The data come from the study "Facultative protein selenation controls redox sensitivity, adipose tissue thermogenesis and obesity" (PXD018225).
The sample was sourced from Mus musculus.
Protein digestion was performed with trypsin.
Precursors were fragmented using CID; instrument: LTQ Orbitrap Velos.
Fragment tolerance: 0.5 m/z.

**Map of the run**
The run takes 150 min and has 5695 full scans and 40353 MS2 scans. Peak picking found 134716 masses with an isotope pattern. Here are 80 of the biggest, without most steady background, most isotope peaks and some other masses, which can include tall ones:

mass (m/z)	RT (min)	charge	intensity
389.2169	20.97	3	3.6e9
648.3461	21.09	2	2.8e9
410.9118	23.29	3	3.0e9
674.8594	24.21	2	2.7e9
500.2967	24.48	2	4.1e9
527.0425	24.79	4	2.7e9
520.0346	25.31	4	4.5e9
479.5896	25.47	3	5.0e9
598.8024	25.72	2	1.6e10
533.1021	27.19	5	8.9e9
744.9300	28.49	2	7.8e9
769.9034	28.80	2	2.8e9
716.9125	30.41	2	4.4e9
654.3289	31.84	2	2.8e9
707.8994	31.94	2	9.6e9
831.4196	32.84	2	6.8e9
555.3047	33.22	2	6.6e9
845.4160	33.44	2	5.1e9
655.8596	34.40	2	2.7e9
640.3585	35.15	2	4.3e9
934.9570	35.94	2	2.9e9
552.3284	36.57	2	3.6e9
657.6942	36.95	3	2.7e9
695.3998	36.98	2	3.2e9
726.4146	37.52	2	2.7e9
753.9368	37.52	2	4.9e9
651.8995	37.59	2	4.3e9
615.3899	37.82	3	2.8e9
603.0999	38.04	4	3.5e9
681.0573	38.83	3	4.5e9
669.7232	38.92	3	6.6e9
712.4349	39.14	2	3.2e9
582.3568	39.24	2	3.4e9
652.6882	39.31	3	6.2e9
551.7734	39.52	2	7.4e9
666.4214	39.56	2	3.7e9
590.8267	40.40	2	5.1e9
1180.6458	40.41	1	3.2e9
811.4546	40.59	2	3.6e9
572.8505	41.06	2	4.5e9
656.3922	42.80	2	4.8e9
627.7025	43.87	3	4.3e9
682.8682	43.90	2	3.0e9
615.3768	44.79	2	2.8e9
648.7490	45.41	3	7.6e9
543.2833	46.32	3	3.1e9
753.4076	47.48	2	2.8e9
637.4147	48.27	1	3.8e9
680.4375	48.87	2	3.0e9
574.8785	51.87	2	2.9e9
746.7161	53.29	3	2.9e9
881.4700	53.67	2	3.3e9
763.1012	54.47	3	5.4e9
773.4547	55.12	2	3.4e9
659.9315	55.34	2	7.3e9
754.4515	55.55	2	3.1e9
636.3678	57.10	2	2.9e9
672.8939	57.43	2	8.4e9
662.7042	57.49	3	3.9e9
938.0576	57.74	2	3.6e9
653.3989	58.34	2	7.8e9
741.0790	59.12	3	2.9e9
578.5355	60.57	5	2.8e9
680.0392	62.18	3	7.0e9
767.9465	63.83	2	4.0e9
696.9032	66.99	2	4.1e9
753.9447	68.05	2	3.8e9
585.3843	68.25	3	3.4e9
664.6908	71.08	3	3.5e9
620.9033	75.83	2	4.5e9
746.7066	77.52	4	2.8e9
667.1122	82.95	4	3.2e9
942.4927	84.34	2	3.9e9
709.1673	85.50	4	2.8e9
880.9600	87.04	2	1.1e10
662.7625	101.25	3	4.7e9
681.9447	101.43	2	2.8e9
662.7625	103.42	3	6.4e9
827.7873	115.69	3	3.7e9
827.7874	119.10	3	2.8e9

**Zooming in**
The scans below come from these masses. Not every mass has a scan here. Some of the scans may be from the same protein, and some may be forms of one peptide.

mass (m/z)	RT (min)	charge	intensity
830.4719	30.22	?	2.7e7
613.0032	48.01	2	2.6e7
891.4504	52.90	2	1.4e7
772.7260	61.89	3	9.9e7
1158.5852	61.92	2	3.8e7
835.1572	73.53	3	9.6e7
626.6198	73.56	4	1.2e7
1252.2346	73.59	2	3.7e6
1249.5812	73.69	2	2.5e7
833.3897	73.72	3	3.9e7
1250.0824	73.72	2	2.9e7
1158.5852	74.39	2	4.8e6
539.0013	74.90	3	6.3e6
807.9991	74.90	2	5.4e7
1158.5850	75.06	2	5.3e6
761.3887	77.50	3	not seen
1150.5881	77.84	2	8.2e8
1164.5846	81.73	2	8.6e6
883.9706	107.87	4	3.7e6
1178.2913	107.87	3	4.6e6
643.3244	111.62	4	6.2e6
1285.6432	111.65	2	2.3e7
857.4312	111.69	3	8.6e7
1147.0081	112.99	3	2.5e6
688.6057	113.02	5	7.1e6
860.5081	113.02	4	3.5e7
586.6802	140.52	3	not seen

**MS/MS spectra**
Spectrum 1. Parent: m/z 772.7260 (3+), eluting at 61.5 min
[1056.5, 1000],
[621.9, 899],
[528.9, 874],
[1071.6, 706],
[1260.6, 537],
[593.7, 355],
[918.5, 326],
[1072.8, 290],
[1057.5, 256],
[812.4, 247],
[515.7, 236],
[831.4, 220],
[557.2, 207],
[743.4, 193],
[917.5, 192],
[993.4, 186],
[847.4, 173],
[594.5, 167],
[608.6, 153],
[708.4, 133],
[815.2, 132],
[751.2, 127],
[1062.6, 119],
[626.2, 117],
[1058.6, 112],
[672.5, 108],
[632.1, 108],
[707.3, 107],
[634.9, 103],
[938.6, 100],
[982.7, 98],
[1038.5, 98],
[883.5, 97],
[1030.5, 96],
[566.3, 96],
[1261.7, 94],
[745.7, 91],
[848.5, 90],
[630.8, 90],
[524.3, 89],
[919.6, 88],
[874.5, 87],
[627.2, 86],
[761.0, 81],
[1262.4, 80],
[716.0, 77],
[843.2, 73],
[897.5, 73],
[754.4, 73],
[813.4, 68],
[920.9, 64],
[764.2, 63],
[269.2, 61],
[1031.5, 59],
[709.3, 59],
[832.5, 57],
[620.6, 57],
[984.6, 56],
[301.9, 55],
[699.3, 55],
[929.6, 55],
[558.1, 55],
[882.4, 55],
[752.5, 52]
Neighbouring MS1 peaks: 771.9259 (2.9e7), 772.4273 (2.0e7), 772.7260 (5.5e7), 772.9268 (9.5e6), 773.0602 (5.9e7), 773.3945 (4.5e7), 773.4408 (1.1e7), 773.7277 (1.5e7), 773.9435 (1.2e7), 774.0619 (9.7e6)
Proposed sequence: [+229.1629]-C[+125.0477]IGAIAM[+15.9949]TEPGAGSDLQGVR (confidence 90%)
Source protein: Long-chain specific acyl-CoA dehydrogenase, mitochondrial (Acadl, P51174)
Peaks accounted for:
  831.4 y(8)
  1056.5 y(11)
  528.9 y(11)++
  593.7 y(12)++
  699.3 b(4)
  812.4 b(5)
  883.5 b(6)
  1030.5 b(7)
  1260.6 b(9)
  743.4 b(12)++
  929.6 b(16)++
  993.4 b(17)++
  1071.6 b(19)++
  634.9 y(13)-H2O++
  984.6 b(17)-H2O++
  1062.6 b(19)-H2O++
  832.5 y(8) isotope
  1031.5 b(7) isotope
  1057.5 y(11) isotope
  1261.7 b(9) isotope

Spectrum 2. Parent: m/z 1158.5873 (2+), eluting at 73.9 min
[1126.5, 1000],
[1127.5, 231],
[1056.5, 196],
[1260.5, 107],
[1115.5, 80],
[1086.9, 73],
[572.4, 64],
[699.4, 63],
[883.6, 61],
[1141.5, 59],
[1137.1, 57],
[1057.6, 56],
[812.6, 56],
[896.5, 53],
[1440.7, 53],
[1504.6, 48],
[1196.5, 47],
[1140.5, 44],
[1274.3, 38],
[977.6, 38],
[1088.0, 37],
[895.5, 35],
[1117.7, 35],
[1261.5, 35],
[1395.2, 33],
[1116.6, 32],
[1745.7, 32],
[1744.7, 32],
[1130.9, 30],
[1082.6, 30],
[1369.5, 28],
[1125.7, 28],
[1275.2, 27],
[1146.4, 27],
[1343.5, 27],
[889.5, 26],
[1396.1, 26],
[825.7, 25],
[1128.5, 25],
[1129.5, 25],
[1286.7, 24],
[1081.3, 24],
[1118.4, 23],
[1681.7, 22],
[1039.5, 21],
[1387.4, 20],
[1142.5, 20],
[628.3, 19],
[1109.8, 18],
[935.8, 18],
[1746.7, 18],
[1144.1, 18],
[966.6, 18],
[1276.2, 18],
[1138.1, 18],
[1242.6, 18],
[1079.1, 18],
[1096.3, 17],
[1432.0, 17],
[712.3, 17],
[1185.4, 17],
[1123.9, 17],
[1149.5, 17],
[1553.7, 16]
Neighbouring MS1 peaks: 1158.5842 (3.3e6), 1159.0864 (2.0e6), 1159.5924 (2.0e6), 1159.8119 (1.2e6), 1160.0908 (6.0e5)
The same neutral mass as scan 1, at another charge, but 12 min later. The peaks in common include scan 1's b(4), b(5), b(6), b(9) and y(11).
Proposed sequence: [+229.1629]-C[+125.0477]IGAIAM[+15.9949]TEPGAGSDLQGVR (confidence 90%)
Source protein: Long-chain specific acyl-CoA dehydrogenase, mitochondrial (Acadl, P51174)
Peaks accounted for:
  572.4 y(5)
  1056.5 y(11)
  1286.7 y(13)
  1504.6 y(15)
  699.4 b(4)
  812.6 b(5)
  883.6 b(6)
  1260.5 b(9)
  1744.7 b(15)
  1039.5 y(11)-NH3
  1057.6 y(11) isotope
  1261.5 b(9) isotope

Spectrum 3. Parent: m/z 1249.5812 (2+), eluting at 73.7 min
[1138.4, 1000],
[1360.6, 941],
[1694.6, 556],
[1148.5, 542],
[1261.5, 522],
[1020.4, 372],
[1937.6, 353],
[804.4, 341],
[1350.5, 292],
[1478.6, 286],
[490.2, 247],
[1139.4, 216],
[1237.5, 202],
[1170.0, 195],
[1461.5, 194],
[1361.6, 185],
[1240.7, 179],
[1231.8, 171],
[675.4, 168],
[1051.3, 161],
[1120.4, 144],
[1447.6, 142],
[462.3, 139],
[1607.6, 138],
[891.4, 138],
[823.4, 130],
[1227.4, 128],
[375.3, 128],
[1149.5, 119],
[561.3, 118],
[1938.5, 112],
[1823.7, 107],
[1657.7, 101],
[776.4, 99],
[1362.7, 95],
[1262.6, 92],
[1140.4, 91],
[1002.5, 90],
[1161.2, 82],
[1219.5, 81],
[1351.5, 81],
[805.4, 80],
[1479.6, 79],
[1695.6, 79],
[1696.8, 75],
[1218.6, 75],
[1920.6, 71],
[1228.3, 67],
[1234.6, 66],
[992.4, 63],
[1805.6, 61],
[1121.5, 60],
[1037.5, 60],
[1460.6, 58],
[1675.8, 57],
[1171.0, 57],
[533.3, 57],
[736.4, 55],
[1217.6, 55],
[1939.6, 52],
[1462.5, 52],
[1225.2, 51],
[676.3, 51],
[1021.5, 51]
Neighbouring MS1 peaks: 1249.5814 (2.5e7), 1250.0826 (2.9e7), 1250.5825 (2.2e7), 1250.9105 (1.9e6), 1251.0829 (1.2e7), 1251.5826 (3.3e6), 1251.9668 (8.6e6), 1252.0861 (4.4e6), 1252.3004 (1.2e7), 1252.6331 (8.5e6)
Proposed sequence: [+229.1629]-MTVNESEQLVSC[+125.0477]SMDDTVR (confidence 99%)
Source protein: WD repeat-containing protein 1 (Wdr1, O88342)
Peaks accounted for:
  375.3 y(3)
  490.2 y(4)
  736.4 y(6)
  823.4 y(7)
  1051.3 y(8)
  1138.4 y(9)
  1237.5 y(10)
  1350.5 y(11)
  1478.6 y(12)
  1607.6 y(13)
  1694.6 y(14)
  1823.7 y(15)
  1937.6 y(16)
  462.3 b(2)
  561.3 b(3)
  675.4 b(4)
  804.4 b(5)
  891.4 b(6)
  1020.4 b(7)
  1148.5 b(8)
  1261.5 b(9)
  1360.6 b(10)
  1447.6 b(11)
  1675.8 b(12)
  1120.4 y(9)-H2O
  1219.5 y(10)-H2O
  1460.6 y(12)-H2O
  1461.5 y(12)-NH3
  1805.6 y(15)-H2O
  1920.6 y(16)-NH3
  1002.5 b(7)-H2O
  1657.7 b(12)-H2O
  533.3 a(3)
  776.4 a(5)
  992.4 a(7)
  1240.7 precursor-H2O++
  676.3 b(4) isotope
  1021.5 b(7) isotope
  1139.4 y(9) isotope
  1149.5 b(8) isotope
  1262.6 b(9) isotope
  1351.5 y(11) isotope
  1361.6 b(10) isotope
  1462.5 y(12)-NH3 isotope
  1479.6 y(12) isotope
  1695.6 y(14) isotope
  1938.5 y(16) isotope

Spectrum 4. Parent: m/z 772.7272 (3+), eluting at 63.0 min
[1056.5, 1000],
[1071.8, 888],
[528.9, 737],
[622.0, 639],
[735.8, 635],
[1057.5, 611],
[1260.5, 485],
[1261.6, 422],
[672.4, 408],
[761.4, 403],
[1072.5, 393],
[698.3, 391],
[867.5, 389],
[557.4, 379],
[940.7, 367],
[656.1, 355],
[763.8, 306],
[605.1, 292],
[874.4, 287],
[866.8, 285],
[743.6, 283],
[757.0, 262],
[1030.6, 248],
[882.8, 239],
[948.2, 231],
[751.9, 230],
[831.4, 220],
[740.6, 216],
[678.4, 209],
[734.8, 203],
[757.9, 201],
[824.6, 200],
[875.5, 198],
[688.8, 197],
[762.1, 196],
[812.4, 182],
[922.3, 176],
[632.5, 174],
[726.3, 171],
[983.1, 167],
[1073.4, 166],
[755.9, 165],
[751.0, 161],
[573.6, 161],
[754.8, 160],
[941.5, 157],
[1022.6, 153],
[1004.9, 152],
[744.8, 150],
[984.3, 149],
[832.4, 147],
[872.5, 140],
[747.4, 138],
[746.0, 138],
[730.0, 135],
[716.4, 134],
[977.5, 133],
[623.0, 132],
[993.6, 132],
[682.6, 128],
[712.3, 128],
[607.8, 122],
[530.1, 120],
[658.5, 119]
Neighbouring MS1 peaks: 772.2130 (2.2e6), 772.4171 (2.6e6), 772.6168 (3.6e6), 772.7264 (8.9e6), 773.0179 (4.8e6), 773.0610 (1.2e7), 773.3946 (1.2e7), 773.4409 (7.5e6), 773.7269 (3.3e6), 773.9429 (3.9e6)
Same neutral mass as scan 2, in a different charge state, but 11 min earlier. The peaks in common include scan 2's b(5), b(9) and y(11).
Proposed sequence: [+229.1629]-C[+125.0477]IGAIAM[+15.9949]TEPGAGSDLQGVR (confidence 60%) / other (confidence 40%)
Source protein: Long-chain specific acyl-CoA dehydrogenase, mitochondrial (Acadl, P51174), if the peptide is right
Peaks accounted for:
  831.4 y(8)
  1056.5 y(11)
  528.9 y(11)++
  812.4 b(5)
  1030.6 b(7)
  1260.5 b(9)
  743.6 b(12)++
  993.6 b(17)++
  1071.8 b(19)++
  832.4 y(8) isotope
  1057.5 y(11) isotope
  1261.6 b(9) isotope

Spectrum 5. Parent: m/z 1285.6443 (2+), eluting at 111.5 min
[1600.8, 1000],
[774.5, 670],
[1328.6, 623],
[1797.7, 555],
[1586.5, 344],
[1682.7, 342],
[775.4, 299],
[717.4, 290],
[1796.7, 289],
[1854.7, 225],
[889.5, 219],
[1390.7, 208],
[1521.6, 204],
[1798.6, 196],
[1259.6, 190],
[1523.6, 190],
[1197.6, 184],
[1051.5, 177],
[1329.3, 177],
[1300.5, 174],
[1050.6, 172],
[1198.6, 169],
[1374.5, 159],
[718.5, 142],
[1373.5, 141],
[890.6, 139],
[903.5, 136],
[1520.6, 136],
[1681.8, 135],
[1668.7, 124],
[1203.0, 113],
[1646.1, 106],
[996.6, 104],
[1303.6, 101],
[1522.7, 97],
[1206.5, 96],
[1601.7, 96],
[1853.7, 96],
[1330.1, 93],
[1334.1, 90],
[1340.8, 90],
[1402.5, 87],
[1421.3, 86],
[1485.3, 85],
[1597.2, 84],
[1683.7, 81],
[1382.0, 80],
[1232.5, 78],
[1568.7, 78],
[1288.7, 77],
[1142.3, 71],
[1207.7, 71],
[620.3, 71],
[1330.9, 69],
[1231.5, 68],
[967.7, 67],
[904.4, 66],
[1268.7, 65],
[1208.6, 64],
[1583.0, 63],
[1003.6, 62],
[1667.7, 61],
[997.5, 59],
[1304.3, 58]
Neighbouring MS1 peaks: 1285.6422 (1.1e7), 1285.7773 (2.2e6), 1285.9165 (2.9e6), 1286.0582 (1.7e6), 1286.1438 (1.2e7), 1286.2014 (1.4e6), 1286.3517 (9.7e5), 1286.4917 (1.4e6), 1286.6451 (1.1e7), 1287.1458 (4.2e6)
Proposed sequence: [+229.1629]-LATGSDDNC[+125.0477]AAFFEGPPFK[+229.1629] (confidence 99%)
Source protein: WD repeat-containing protein 1 (Wdr1, O88342)
Peaks accounted for:
  620.3 y(3)
  717.4 y(4)
  903.5 y(6)
  1050.6 y(7)
  1197.6 y(8)
  1268.7 y(9)
  1681.8 y(12)
  889.5 b(7)
  1003.6 b(8)
  1231.5 b(9)
  1373.5 b(11)
  1520.6 b(12)
  1667.7 b(13)
  1853.7 b(15)
  774.5 y(5) or b(6)
  1796.7 b(14) or y(13)
  718.5 y(4) isotope
  890.6 b(7) isotope
  904.4 y(6) isotope
  1198.6 y(8) isotope

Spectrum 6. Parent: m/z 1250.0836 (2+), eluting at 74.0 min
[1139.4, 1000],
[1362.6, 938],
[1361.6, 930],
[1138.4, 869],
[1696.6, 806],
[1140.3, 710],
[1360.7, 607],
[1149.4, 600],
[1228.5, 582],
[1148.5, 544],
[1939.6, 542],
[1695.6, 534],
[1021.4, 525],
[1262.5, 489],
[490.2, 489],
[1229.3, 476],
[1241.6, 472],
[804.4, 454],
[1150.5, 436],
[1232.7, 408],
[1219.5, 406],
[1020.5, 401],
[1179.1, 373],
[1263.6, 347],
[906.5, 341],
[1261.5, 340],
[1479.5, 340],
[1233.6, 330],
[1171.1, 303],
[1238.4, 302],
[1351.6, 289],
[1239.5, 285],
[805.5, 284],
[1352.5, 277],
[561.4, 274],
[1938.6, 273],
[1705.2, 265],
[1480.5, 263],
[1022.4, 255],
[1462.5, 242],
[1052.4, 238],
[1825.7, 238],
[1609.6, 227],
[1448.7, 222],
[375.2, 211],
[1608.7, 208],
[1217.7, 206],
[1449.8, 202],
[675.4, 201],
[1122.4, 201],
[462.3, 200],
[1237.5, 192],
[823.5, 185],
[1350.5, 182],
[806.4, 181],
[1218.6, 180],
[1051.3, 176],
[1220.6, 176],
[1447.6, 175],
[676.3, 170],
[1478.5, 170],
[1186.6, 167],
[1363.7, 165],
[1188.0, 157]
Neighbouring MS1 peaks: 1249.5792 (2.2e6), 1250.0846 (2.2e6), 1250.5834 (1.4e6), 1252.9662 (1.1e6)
Proposed sequence: [+229.1629]-MTVNESEQLVSC[+125.0477]SMDDTVR via the M+1 peak (confidence 75%) / [+229.1629]-MTVNESEQ[+0.9840]LVSC[+125.0477]SMDDTVR (confidence 25%)
The 1 Da shift has two readings: isotope or deamidation.
Source protein: WD repeat-containing protein 1 (Wdr1, O88342)
Peaks accounted for, taking the likeliest candidate:
  375.2 y(3)
  490.2 y(4)
  823.5 y(7)
  1051.3 y(8)
  1138.4 y(9)
  1237.5 y(10)
  1350.5 y(11)
  1478.5 y(12)
  462.3 b(2)
  561.4 b(3)
  675.4 b(4)
  804.4 b(5)
  1020.5 b(7)
  1148.5 b(8)
  1261.5 b(9)
  1360.7 b(10)
  1447.6 b(11)
  805.5 b(5) isotope

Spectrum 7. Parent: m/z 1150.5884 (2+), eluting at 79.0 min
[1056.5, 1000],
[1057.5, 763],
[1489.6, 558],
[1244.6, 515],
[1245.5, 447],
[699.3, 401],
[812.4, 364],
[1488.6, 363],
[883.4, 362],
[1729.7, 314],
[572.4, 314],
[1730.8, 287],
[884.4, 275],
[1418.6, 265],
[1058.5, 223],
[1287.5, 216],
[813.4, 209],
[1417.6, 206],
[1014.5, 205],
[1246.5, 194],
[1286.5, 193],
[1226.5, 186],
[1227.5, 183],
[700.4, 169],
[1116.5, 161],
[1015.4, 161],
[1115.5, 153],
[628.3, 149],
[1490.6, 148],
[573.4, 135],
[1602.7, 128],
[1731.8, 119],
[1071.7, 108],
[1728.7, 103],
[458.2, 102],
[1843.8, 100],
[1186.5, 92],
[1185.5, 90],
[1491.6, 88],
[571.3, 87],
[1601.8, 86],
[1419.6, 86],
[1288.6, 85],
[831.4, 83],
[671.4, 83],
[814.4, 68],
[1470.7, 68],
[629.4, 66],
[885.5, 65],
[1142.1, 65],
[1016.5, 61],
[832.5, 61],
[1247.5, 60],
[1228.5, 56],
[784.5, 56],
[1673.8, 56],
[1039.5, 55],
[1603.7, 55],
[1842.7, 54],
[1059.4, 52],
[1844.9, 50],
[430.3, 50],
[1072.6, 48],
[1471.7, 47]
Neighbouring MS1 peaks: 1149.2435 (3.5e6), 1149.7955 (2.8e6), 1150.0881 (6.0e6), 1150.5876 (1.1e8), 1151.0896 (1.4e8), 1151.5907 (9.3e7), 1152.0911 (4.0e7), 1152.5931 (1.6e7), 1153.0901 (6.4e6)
Compared with scan 1, this peptide measures about 15.99 Da lighter. Shared peaks include that scan's b(4), b(5), b(6), y(8) and y(11). Shifted by that mass: scan 1's b(7) to 1014.5, b(9) to 1244.6.
Proposed sequence: [+229.1629]-C[+125.0477]IGAIAMTEPGAGSDLQGVR (confidence 99%)
Source protein: Long-chain specific acyl-CoA dehydrogenase, mitochondrial (Acadl, P51174)
Peaks accounted for:
  572.4 y(5)
  831.4 y(8)
  1056.5 y(11)
  1185.5 y(12)
  1286.5 y(13)
  1417.6 y(14)
  1488.6 y(15)
  1601.8 y(16)
  1729.7 y(18)
  458.2 b(1)
  571.3 b(2)
  628.3 b(3)
  699.3 b(4)
  812.4 b(5)
  883.4 b(6)
  1014.5 b(7)
  1115.5 b(8)
  1244.6 b(9)
  1728.7 b(15)
  1039.5 y(11)-NH3
  1470.7 y(15)-H2O
  1226.5 b(9)-H2O
  430.3 a(1)
  784.5 a(5)
  573.4 y(5) isotope
  629.4 b(3) isotope
  700.4 b(4) isotope
  813.4 b(5) isotope
  1015.4 b(7) isotope
  1057.5 y(11) isotope
  1245.5 b(9) isotope
  1730.8 y(18) isotope

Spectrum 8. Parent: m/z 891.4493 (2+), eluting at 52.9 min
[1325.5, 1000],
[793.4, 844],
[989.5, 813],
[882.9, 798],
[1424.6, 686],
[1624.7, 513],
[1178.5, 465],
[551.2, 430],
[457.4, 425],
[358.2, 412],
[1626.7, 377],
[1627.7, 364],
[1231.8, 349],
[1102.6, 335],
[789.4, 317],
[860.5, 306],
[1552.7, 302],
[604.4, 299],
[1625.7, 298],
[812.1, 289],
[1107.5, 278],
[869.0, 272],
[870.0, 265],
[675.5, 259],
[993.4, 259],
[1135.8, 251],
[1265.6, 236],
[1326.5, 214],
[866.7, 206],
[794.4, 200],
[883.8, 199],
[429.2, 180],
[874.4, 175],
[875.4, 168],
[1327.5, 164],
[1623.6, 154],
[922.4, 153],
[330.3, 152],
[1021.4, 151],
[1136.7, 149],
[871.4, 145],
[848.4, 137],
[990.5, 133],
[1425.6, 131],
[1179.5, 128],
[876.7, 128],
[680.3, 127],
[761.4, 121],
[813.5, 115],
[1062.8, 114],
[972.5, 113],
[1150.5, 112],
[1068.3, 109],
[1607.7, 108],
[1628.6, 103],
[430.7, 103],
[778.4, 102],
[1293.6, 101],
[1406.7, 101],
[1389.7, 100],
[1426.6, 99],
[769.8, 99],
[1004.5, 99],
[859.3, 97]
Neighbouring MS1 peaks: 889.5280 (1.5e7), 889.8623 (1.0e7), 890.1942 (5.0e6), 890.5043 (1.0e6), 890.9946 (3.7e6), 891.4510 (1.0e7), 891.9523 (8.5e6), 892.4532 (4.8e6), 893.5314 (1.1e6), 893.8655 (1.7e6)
Proposed sequence: [+229.1629]-QVFANAELYNC[+125.0477]R (confidence 99%)
Source protein: Tyrosine-protein kinase BAZ1B (Baz1b, Q9Z277)
Peaks accounted for:
  680.3 y(4)
  793.4 y(5)
  922.4 y(6)
  993.4 y(7)
  1107.5 y(8)
  1178.5 y(9)
  1325.5 y(10)
  1424.6 y(11)
  358.2 b(1)
  457.4 b(2)
  604.4 b(3)
  675.5 b(4)
  789.4 b(5)
  860.5 b(6)
  989.5 b(7)
  1102.6 b(8)
  1265.6 b(9)
  1607.7 b(11)
  972.5 b(7)-NH3
  330.3 a(1)
  429.2 a(2)
  761.4 a(5)
  882.9 precursor-H2O++
  794.4 y(5) isotope
  990.5 b(7) isotope
  1179.5 y(9) isotope
  1326.5 y(10) isotope
  1425.6 y(11) isotope

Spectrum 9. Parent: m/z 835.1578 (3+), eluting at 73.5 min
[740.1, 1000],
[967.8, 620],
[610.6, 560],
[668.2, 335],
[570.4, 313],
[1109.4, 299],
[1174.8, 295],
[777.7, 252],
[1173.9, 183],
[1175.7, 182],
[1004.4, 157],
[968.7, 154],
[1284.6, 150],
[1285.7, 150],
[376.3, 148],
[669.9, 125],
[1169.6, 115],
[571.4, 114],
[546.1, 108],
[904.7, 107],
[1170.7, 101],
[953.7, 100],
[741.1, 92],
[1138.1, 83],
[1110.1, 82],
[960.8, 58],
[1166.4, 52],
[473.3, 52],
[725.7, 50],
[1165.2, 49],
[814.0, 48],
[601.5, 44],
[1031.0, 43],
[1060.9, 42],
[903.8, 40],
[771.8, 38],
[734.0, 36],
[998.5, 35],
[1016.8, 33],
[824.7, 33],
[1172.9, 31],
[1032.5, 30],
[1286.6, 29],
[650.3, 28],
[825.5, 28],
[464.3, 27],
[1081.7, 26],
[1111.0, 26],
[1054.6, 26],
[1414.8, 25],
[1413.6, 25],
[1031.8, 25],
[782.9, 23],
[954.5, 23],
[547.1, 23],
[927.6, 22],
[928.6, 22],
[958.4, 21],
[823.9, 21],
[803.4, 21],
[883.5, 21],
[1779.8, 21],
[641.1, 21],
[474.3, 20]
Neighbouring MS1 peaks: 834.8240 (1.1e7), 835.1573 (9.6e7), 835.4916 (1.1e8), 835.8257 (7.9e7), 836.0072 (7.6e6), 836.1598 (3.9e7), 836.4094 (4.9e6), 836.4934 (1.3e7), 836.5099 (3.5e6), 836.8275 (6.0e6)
Proposed sequence: [+42.0106]-MLPLSIK[+229.1629]DDEYK[+229.1629]PPK[+229.1629] (confidence 99%)
Source protein: Zinc transporter 7 (Slc30a7, Q9JKN1)
Peaks accounted for:
  376.3 y(1)
  473.3 y(2)
  570.4 y(3)
  927.6 y(4)
  464.3 y(4)++
  546.1 y(5)++
  610.6 y(6)++
  668.2 y(7)++
  725.7 y(8)++
  960.8 y(10)++
  1004.4 y(11)++
  669.9 y(11)+++
  1060.9 y(12)++
  1109.4 y(13)++
  740.1 y(13)+++
  777.7 y(14)+++
  1054.6 b(7)
  1169.6 b(8)
  1284.6 b(9)
  1413.6 b(10)
  967.8 b(12)++
  474.3 y(2) isotope
  571.4 y(3) isotope
  1170.7 b(8) isotope
  1285.7 b(9) isotope
  1414.8 b(10) isotope

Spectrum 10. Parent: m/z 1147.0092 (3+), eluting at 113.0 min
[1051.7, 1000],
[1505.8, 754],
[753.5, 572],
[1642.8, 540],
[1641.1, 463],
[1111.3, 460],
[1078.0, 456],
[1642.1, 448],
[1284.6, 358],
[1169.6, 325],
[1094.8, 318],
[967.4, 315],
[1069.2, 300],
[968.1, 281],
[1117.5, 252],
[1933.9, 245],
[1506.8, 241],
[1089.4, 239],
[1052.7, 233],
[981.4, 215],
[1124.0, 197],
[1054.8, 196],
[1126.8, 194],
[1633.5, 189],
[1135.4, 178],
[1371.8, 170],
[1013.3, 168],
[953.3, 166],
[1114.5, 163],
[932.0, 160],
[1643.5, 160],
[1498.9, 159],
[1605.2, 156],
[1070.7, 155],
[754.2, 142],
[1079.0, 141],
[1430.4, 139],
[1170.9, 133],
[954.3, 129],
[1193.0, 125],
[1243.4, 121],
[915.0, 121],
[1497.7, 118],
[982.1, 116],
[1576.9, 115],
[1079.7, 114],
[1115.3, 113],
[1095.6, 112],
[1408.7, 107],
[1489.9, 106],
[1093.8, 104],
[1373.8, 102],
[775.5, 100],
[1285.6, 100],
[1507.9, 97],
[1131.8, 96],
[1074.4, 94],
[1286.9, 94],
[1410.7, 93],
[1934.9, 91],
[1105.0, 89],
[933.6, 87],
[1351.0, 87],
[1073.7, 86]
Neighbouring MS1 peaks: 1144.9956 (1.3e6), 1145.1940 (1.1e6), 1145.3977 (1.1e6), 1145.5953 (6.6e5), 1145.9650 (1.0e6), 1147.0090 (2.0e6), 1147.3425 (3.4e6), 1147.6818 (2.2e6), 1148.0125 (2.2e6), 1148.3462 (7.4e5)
Relative to scan 9, the neutral mass is about 935.55 Da heavier. Recurring here: scan 9's b(8), b(9) and b(12)++. Moved by the same mass, divided by the ion's charge: that scan's y(2) to 1408.7 (y(8) here), y(3) to 1505.8 (y(9) here), y(4)++ to 932.0 (y(10)++ here), y(6)++ to 1078.0 (y(12)++ here), y(7)++ to 1135.4 (y(13)++ here).
Proposed sequence: [+42.0106]-MLPLSIK[+229.1629]DDEYK[+229.1629]PPK[+229.1629]FNLFGK[+229.1629] (confidence 99%)
Source protein: Zinc transporter 7 (Slc30a7, Q9JKN1)
Peaks accounted for:
  1408.7 y(8)
  1505.8 y(9)
  753.5 y(9)++
  932.0 y(10)++
  1078.0 y(12)++
  1135.4 y(13)++
  1193.0 y(14)++
  1371.8 y(15)++
  915.0 y(15)+++
  1576.9 y(19)++
  1051.7 y(19)+++
  1633.5 y(20)++
  1089.4 y(20)+++
  1169.6 b(8)
  1284.6 b(9)
  1933.9 b(12)
  967.4 b(12)++
  1243.4 b(15)++
  1373.8 b(17)++
  1430.4 b(18)++
  1069.2 y(12)-H2O++
  1285.6 b(9) isotope
  1506.8 y(9) isotope
  1934.9 b(12) isotope

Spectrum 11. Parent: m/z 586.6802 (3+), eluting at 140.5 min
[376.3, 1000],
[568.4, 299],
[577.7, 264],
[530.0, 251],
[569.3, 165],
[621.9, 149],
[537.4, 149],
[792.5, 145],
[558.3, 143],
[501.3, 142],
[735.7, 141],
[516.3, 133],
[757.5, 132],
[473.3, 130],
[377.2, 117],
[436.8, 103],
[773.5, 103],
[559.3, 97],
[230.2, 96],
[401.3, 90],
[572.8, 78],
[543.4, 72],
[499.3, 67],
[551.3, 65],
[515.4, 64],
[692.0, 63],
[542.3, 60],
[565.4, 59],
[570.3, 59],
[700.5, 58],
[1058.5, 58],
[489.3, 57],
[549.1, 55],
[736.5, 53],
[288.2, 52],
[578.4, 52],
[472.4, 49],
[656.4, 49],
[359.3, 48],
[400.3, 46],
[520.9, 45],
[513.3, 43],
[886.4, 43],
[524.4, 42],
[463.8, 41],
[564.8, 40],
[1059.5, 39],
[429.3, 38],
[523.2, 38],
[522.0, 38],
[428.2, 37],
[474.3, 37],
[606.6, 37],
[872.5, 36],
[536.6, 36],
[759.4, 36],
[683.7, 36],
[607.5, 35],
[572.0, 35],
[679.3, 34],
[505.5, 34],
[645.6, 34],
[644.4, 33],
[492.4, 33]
Proposed sequence: [+229.1629]-LSLTEVEGLADLIR (confidence 99%)
Source protein: 5-taurinomethyluridine-[tRNA] synthase subunit GTPB3, mitochondrial (Gtpbp3, Q923K4)
Peaks accounted for:
  288.2 y(2)
  401.3 y(3)
  516.3 y(4)
  700.5 y(6)
  757.5 y(7)
  886.4 y(8)
  543.4 b(3)
  644.4 b(4)
  773.5 b(5)
  872.5 b(6)
  436.8 b(6)++
  501.3 b(7)++
  530.0 b(8)++
  621.9 b(10)++
  735.7 b(12)++
  792.5 b(13)++
  499.3 y(4)-NH3
  515.4 a(3)

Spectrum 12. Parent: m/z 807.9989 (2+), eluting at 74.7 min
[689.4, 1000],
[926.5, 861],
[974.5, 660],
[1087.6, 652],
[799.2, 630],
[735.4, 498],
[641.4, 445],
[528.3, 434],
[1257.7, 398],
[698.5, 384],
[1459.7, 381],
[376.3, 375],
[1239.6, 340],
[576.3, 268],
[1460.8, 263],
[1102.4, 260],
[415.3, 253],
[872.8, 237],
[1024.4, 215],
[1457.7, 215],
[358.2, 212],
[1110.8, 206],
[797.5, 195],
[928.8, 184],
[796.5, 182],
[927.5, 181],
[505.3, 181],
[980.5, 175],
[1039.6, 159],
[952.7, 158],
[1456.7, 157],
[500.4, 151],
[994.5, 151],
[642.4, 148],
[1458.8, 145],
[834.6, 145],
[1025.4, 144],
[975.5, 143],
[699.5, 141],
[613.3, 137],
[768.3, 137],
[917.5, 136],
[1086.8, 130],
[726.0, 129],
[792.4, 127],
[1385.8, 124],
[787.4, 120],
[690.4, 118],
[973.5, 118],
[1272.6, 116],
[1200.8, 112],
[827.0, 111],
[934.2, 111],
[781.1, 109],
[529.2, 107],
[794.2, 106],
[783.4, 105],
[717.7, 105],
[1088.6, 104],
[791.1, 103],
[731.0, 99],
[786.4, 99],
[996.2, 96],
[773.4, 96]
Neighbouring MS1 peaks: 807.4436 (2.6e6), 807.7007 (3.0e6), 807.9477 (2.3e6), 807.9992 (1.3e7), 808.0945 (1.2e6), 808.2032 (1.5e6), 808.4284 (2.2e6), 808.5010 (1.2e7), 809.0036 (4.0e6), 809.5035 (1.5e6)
Proposed sequence: [+229.1629]-QGLLGIN[+0.9840]IAEK[+229.1629] (confidence 99%)
Source protein: Long-chain specific acyl-CoA dehydrogenase, mitochondrial (Acadl, P51174)
Peaks accounted for:
  376.3 y(1)
  505.3 y(2)
  576.3 y(3)
  689.4 y(4)
  917.5 y(6)
  974.5 y(7)
  1087.6 y(8)
  1200.8 y(9)
  1257.7 y(10)
  358.2 b(1)
  415.3 b(2)
  528.3 b(3)
  641.4 b(4)
  698.5 b(5)
  926.5 b(7)
  1039.6 b(8)
  1239.6 b(10)
  786.4 y(5)-H2O
  787.4 y(5)-NH3
  500.4 a(3)
  799.2 precursor-H2O++
  529.2 b(3) isotope
  642.4 b(4) isotope
  690.4 y(4) isotope
  699.5 b(5) isotope
  927.5 b(7) isotope
  975.5 y(7) isotope
  1088.6 y(8) isotope

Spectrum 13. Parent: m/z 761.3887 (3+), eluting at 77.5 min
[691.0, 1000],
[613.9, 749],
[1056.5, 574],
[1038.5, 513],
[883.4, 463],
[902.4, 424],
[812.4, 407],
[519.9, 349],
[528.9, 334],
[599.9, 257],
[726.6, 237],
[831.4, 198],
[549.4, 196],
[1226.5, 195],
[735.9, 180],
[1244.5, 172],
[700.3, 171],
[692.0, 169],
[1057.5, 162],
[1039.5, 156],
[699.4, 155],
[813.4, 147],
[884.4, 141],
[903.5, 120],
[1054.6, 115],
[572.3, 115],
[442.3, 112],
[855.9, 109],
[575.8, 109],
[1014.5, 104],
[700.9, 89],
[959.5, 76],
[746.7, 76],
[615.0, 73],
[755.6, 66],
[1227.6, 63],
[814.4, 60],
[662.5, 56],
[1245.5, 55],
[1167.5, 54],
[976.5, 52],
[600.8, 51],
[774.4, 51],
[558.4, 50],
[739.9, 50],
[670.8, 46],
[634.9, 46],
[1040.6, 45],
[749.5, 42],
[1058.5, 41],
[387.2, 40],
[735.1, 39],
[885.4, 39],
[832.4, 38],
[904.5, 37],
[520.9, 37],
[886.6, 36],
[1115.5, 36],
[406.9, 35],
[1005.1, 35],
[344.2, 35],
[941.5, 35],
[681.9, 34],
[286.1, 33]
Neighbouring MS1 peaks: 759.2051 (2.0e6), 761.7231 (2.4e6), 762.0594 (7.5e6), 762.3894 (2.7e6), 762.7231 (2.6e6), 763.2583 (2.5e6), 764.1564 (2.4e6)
Relative to scan 7, this peptide measures about 18.02 Da lighter. The peaks in common include scan 7's b(4), b(5), b(6), b(7), b(8), y(5), y(8) and y(11). Shifted by that mass: that scan's b(9) to 1226.5, y(12) to 1167.5.
Proposed sequence: [+229.1629]-C[+125.0477]IGAIAMTE[-18.0106]PGAGSDLQGVR (confidence 80%) / [+229.1629]-C[+125.0477]IGAIAMT[-18.0106]EPGAGSDLQGVR (confidence 10%)
These differ only in where the modification sits.
Source protein: Long-chain specific acyl-CoA dehydrogenase, mitochondrial (Acadl, P51174)
Peaks accounted for, taking the likeliest candidate:
  572.3 y(5)
  344.2 y(6)++
  774.4 y(7)
  831.4 y(8)
  902.4 y(9)
  959.5 y(10)
  1056.5 y(11)
  528.9 y(11)++
  1167.5 y(12)
  634.9 y(13)++
  700.3 y(14)++
  735.9 y(15)++
  699.4 b(4)
  812.4 b(5)
  883.4 b(6)
  1014.5 b(7)
  1115.5 b(8)
  1226.5 b(9)
  613.9 b(9)++
  662.5 b(10)++
  691.0 b(11)++
  726.6 b(12)++
  855.9 b(15)++
  976.5 b(17)++
  1005.1 b(18)++
  1054.6 b(19)++
  941.5 y(10)-H2O
  519.9 y(11)-H2O++
  681.9 b(11)-H2O++
  442.3 y(4)-NH3 or b(6)++
  832.4 y(8) isotope
  903.5 y(9) isotope
  1057.5 y(11) isotope
  1227.6 b(9) isotope

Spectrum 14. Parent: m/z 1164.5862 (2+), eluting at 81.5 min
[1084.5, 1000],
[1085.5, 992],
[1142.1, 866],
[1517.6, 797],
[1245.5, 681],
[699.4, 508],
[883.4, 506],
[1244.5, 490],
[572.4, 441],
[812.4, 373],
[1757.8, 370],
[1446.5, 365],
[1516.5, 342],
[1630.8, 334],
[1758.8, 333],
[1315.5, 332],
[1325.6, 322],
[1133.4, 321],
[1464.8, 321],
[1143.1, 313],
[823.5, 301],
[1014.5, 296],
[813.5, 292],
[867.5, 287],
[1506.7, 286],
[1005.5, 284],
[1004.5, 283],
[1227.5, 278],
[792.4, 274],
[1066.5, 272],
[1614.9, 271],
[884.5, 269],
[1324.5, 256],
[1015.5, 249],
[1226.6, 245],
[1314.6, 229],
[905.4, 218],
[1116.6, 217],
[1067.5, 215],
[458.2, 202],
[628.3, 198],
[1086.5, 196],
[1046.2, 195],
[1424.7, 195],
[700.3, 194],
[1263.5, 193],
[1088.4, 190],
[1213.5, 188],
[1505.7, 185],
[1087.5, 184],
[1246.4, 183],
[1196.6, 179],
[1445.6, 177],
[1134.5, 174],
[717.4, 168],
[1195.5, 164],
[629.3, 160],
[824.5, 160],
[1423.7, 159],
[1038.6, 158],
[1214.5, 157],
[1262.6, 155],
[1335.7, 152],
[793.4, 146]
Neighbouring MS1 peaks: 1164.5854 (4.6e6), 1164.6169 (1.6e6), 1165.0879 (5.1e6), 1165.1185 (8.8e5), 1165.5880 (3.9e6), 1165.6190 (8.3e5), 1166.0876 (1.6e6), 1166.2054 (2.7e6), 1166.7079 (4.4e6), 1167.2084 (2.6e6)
Relative to scan 7, this peptide measures about 28.00 Da heavier. Shared peaks include that scan's b(1), b(3), b(4), b(5), b(6), b(7), b(9) and y(5). Moved by the same mass: that scan's y(11) to 1084.5, y(12) to 1213.5, y(13) to 1314.6, y(14) to 1445.6, y(15) to 1516.5.
Proposed sequence: [+229.1629]-C[+125.0477]IGAIAMTEPGAGS[+27.9949]DLQGVR (confidence 80%) / other (confidence 20%)
Source protein: Long-chain specific acyl-CoA dehydrogenase, mitochondrial (Acadl, P51174), if the peptide is right
Peaks accounted for:
  572.4 y(5)
  1084.5 y(11)
  1213.5 y(12)
  1314.6 y(13)
  1445.6 y(14)
  1516.5 y(15)
  1757.8 y(18)
  458.2 b(1)
  628.3 b(3)
  699.4 b(4)
  812.4 b(5)
  883.4 b(6)
  1014.5 b(7)
  1244.5 b(9)
  1066.5 y(11)-H2O
  1195.5 y(12)-H2O
  1196.6 y(12)-NH3
  1226.6 b(9)-H2O
  1227.5 b(9)-NH3
  700.3 b(4) isotope
  884.5 b(6) isotope
  1067.5 y(11)-H2O isotope
  1214.5 y(12) isotope
  1758.8 y(18) isotope

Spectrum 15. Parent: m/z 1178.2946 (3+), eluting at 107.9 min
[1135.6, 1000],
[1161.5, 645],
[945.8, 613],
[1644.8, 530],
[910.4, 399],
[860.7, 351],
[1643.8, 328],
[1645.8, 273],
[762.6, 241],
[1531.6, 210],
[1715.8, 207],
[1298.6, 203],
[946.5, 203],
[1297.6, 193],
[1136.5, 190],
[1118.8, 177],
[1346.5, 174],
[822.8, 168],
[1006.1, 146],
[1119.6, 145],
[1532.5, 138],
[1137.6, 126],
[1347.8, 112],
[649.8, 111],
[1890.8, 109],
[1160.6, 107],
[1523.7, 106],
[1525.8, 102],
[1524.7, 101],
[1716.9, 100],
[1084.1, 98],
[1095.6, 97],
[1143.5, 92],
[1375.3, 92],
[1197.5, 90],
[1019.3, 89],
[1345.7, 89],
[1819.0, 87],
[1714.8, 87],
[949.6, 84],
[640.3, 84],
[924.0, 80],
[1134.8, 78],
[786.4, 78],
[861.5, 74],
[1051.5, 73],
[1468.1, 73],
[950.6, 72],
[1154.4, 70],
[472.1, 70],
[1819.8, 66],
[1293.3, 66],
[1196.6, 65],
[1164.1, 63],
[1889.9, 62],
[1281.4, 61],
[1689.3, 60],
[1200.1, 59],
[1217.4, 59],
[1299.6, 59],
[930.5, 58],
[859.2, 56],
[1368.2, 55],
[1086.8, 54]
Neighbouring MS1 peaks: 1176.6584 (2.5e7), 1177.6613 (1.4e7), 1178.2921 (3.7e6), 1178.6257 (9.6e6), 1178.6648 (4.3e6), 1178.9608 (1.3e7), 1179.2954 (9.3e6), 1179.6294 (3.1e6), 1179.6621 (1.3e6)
Proposed sequence: [+229.1629]-GRNDTFYLTPEPVVAPNSPIWYSVQPISR (confidence 90%)
Source protein: Transcriptional regulator QRICH1 (Qrich1, Q3UA37)
Peaks accounted for:
  472.1 y(4)
  786.4 y(7)
  949.6 y(8)
  1135.6 y(9)
  1345.7 y(11)
  1643.8 y(14)
  822.8 y(14)++
  1714.8 y(15)
  1118.8 y(20)++
  1196.6 b(8)
  1297.6 b(9)
  649.8 b(9)++
  1523.7 b(11)
  762.6 b(11)++
  860.7 b(13)++
  1819.0 b(14)
  910.4 b(14)++
  1889.9 b(15)
  945.8 b(15)++
  1051.5 b(17)++
  1143.5 b(19)++
  1200.1 b(20)++
  1531.6 b(25)++
  1160.6 y(21)-NH3++ or y(21)-H2O++
  1298.6 y(23)-NH3++ or y(23)-H2O++
  1136.5 y(9) isotope
  1524.7 b(11) isotope

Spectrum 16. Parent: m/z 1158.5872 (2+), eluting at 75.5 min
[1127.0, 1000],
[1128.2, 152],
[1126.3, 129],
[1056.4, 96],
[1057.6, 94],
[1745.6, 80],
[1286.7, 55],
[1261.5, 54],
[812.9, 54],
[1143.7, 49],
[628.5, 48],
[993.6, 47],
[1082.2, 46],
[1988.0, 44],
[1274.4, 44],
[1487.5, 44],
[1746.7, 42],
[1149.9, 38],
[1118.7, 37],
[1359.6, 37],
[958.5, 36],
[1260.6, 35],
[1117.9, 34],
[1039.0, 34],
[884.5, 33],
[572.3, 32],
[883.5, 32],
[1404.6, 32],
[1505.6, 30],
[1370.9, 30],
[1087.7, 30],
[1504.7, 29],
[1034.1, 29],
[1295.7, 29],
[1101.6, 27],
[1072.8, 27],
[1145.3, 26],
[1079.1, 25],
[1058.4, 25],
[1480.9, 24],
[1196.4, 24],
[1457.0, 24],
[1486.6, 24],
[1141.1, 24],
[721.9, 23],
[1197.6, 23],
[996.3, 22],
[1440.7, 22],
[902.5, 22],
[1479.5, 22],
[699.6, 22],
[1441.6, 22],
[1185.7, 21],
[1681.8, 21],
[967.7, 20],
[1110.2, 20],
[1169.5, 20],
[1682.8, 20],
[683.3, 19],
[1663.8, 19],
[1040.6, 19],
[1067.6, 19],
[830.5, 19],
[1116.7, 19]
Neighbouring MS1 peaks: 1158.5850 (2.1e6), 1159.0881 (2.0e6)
Same precursor as scan 2, but 2 min later. The peaks in common include scan 2's b(6), b(9), y(5), y(11), y(13) and y(15).
Proposed sequence: [+229.1629]-C[+125.0477]IGAIAM[+15.9949]TEPGAGSDLQGVR (confidence 99%)
Source protein: Long-chain specific acyl-CoA dehydrogenase, mitochondrial (Acadl, P51174)
Peaks accounted for:
  572.3 y(5)
  902.5 y(9)
  1056.4 y(11)
  1185.7 y(12)
  1286.7 y(13)
  1504.7 y(15)
  628.5 b(3)
  883.5 b(6)
  1260.6 b(9)
  884.5 y(9)-H2O
  1486.6 y(15)-H2O
  1505.6 y(15) isotope

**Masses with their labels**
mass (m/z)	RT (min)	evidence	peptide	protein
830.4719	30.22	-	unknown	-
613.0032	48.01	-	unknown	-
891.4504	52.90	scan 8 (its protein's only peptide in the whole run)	[+229.1629]-QVFANAELYNC[+125.0477]R	Baz1b (rests on one peptide)
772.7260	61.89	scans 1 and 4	[+229.1629]-C[+125.0477]IGAIAM[+15.9949]TEPGAGSDLQGVR	Acadl
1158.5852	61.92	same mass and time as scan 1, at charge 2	[+229.1629]-C[+125.0477]IGAIAM[+15.9949]TEPGAGSDLQGVR	Acadl
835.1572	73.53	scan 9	[+42.0106]-MLPLSIK[+229.1629]DDEYK[+229.1629]PPK[+229.1629]	Slc30a7
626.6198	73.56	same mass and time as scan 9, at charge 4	[+42.0106]-MLPLSIK[+229.1629]DDEYK[+229.1629]PPK[+229.1629]	Slc30a7
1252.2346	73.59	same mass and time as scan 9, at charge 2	[+42.0106]-MLPLSIK[+229.1629]DDEYK[+229.1629]PPK[+229.1629]	Slc30a7
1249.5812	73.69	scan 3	[+229.1629]-MTVNESEQLVSC[+125.0477]SMDDTVR	Wdr1
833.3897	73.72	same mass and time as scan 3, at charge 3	[+229.1629]-MTVNESEQLVSC[+125.0477]SMDDTVR	Wdr1
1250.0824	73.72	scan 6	[+229.1629]-MTVNESEQLVSC[+125.0477]SMDDTVR via the M+1 peak (uncertain)	Wdr1
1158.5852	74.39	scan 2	[+229.1629]-C[+125.0477]IGAIAM[+15.9949]TEPGAGSDLQGVR	Acadl
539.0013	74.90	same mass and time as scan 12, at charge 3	[+229.1629]-QGLLGIN[+0.9840]IAEK[+229.1629]	Acadl
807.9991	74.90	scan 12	[+229.1629]-QGLLGIN[+0.9840]IAEK[+229.1629]	Acadl
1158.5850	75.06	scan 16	[+229.1629]-C[+125.0477]IGAIAM[+15.9949]TEPGAGSDLQGVR	Acadl
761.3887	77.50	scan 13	[+229.1629]-C[+125.0477]IGAIAMTE[-18.0106]PGAGSDLQGVR (site uncertain)	Acadl
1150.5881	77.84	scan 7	[+229.1629]-C[+125.0477]IGAIAMTEPGAGSDLQGVR	Acadl
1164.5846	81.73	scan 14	[+229.1629]-C[+125.0477]IGAIAMTEPGAGS[+27.9949]DLQGVR (uncertain)	Acadl, if the peptide is right
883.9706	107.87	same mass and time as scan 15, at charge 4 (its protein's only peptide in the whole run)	[+229.1629]-GRNDTFYLTPEPVVAPNSPIWYSVQPISR	Qrich1 (rests on one peptide)
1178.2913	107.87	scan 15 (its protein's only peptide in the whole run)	[+229.1629]-GRNDTFYLTPEPVVAPNSPIWYSVQPISR	Qrich1 (rests on one peptide)
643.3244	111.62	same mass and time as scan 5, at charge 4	[+229.1629]-LATGSDDNC[+125.0477]AAFFEGPPFK[+229.1629]	Wdr1
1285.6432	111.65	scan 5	[+229.1629]-LATGSDDNC[+125.0477]AAFFEGPPFK[+229.1629]	Wdr1
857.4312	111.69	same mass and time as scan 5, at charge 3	[+229.1629]-LATGSDDNC[+125.0477]AAFFEGPPFK[+229.1629]	Wdr1
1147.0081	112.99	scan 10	[+42.0106]-MLPLSIK[+229.1629]DDEYK[+229.1629]PPK[+229.1629]FNLFGK[+229.1629]	Slc30a7
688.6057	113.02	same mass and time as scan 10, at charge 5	[+42.0106]-MLPLSIK[+229.1629]DDEYK[+229.1629]PPK[+229.1629]FNLFGK[+229.1629]	Slc30a7
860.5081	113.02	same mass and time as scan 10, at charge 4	[+42.0106]-MLPLSIK[+229.1629]DDEYK[+229.1629]PPK[+229.1629]FNLFGK[+229.1629]	Slc30a7
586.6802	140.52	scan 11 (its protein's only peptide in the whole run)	[+229.1629]-LSLTEVEGLADLIR	Gtpbp3 (rests on one peptide)

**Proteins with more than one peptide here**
- Scans 1, 2, 7, 12, 13 and 16: 2 peptides of Long-chain specific acyl-CoA dehydrogenase, mitochondrial (Acadl, P51174). These scans cover residues 96-106 and 166-185 of its 430 residues. Scans 4 and 14 may belong here too.
- Scans 3, 5 and 6: 2 peptides of WD repeat-containing protein 1 (Wdr1, O88342). These scans cover residues 162-180 and 371-389 of its 606 residues.
- Scans 9 and 10: 2 peptides of Zinc transporter 7 (Slc30a7, Q9JKN1). These scans cover residues 1-21 of its 378 residues.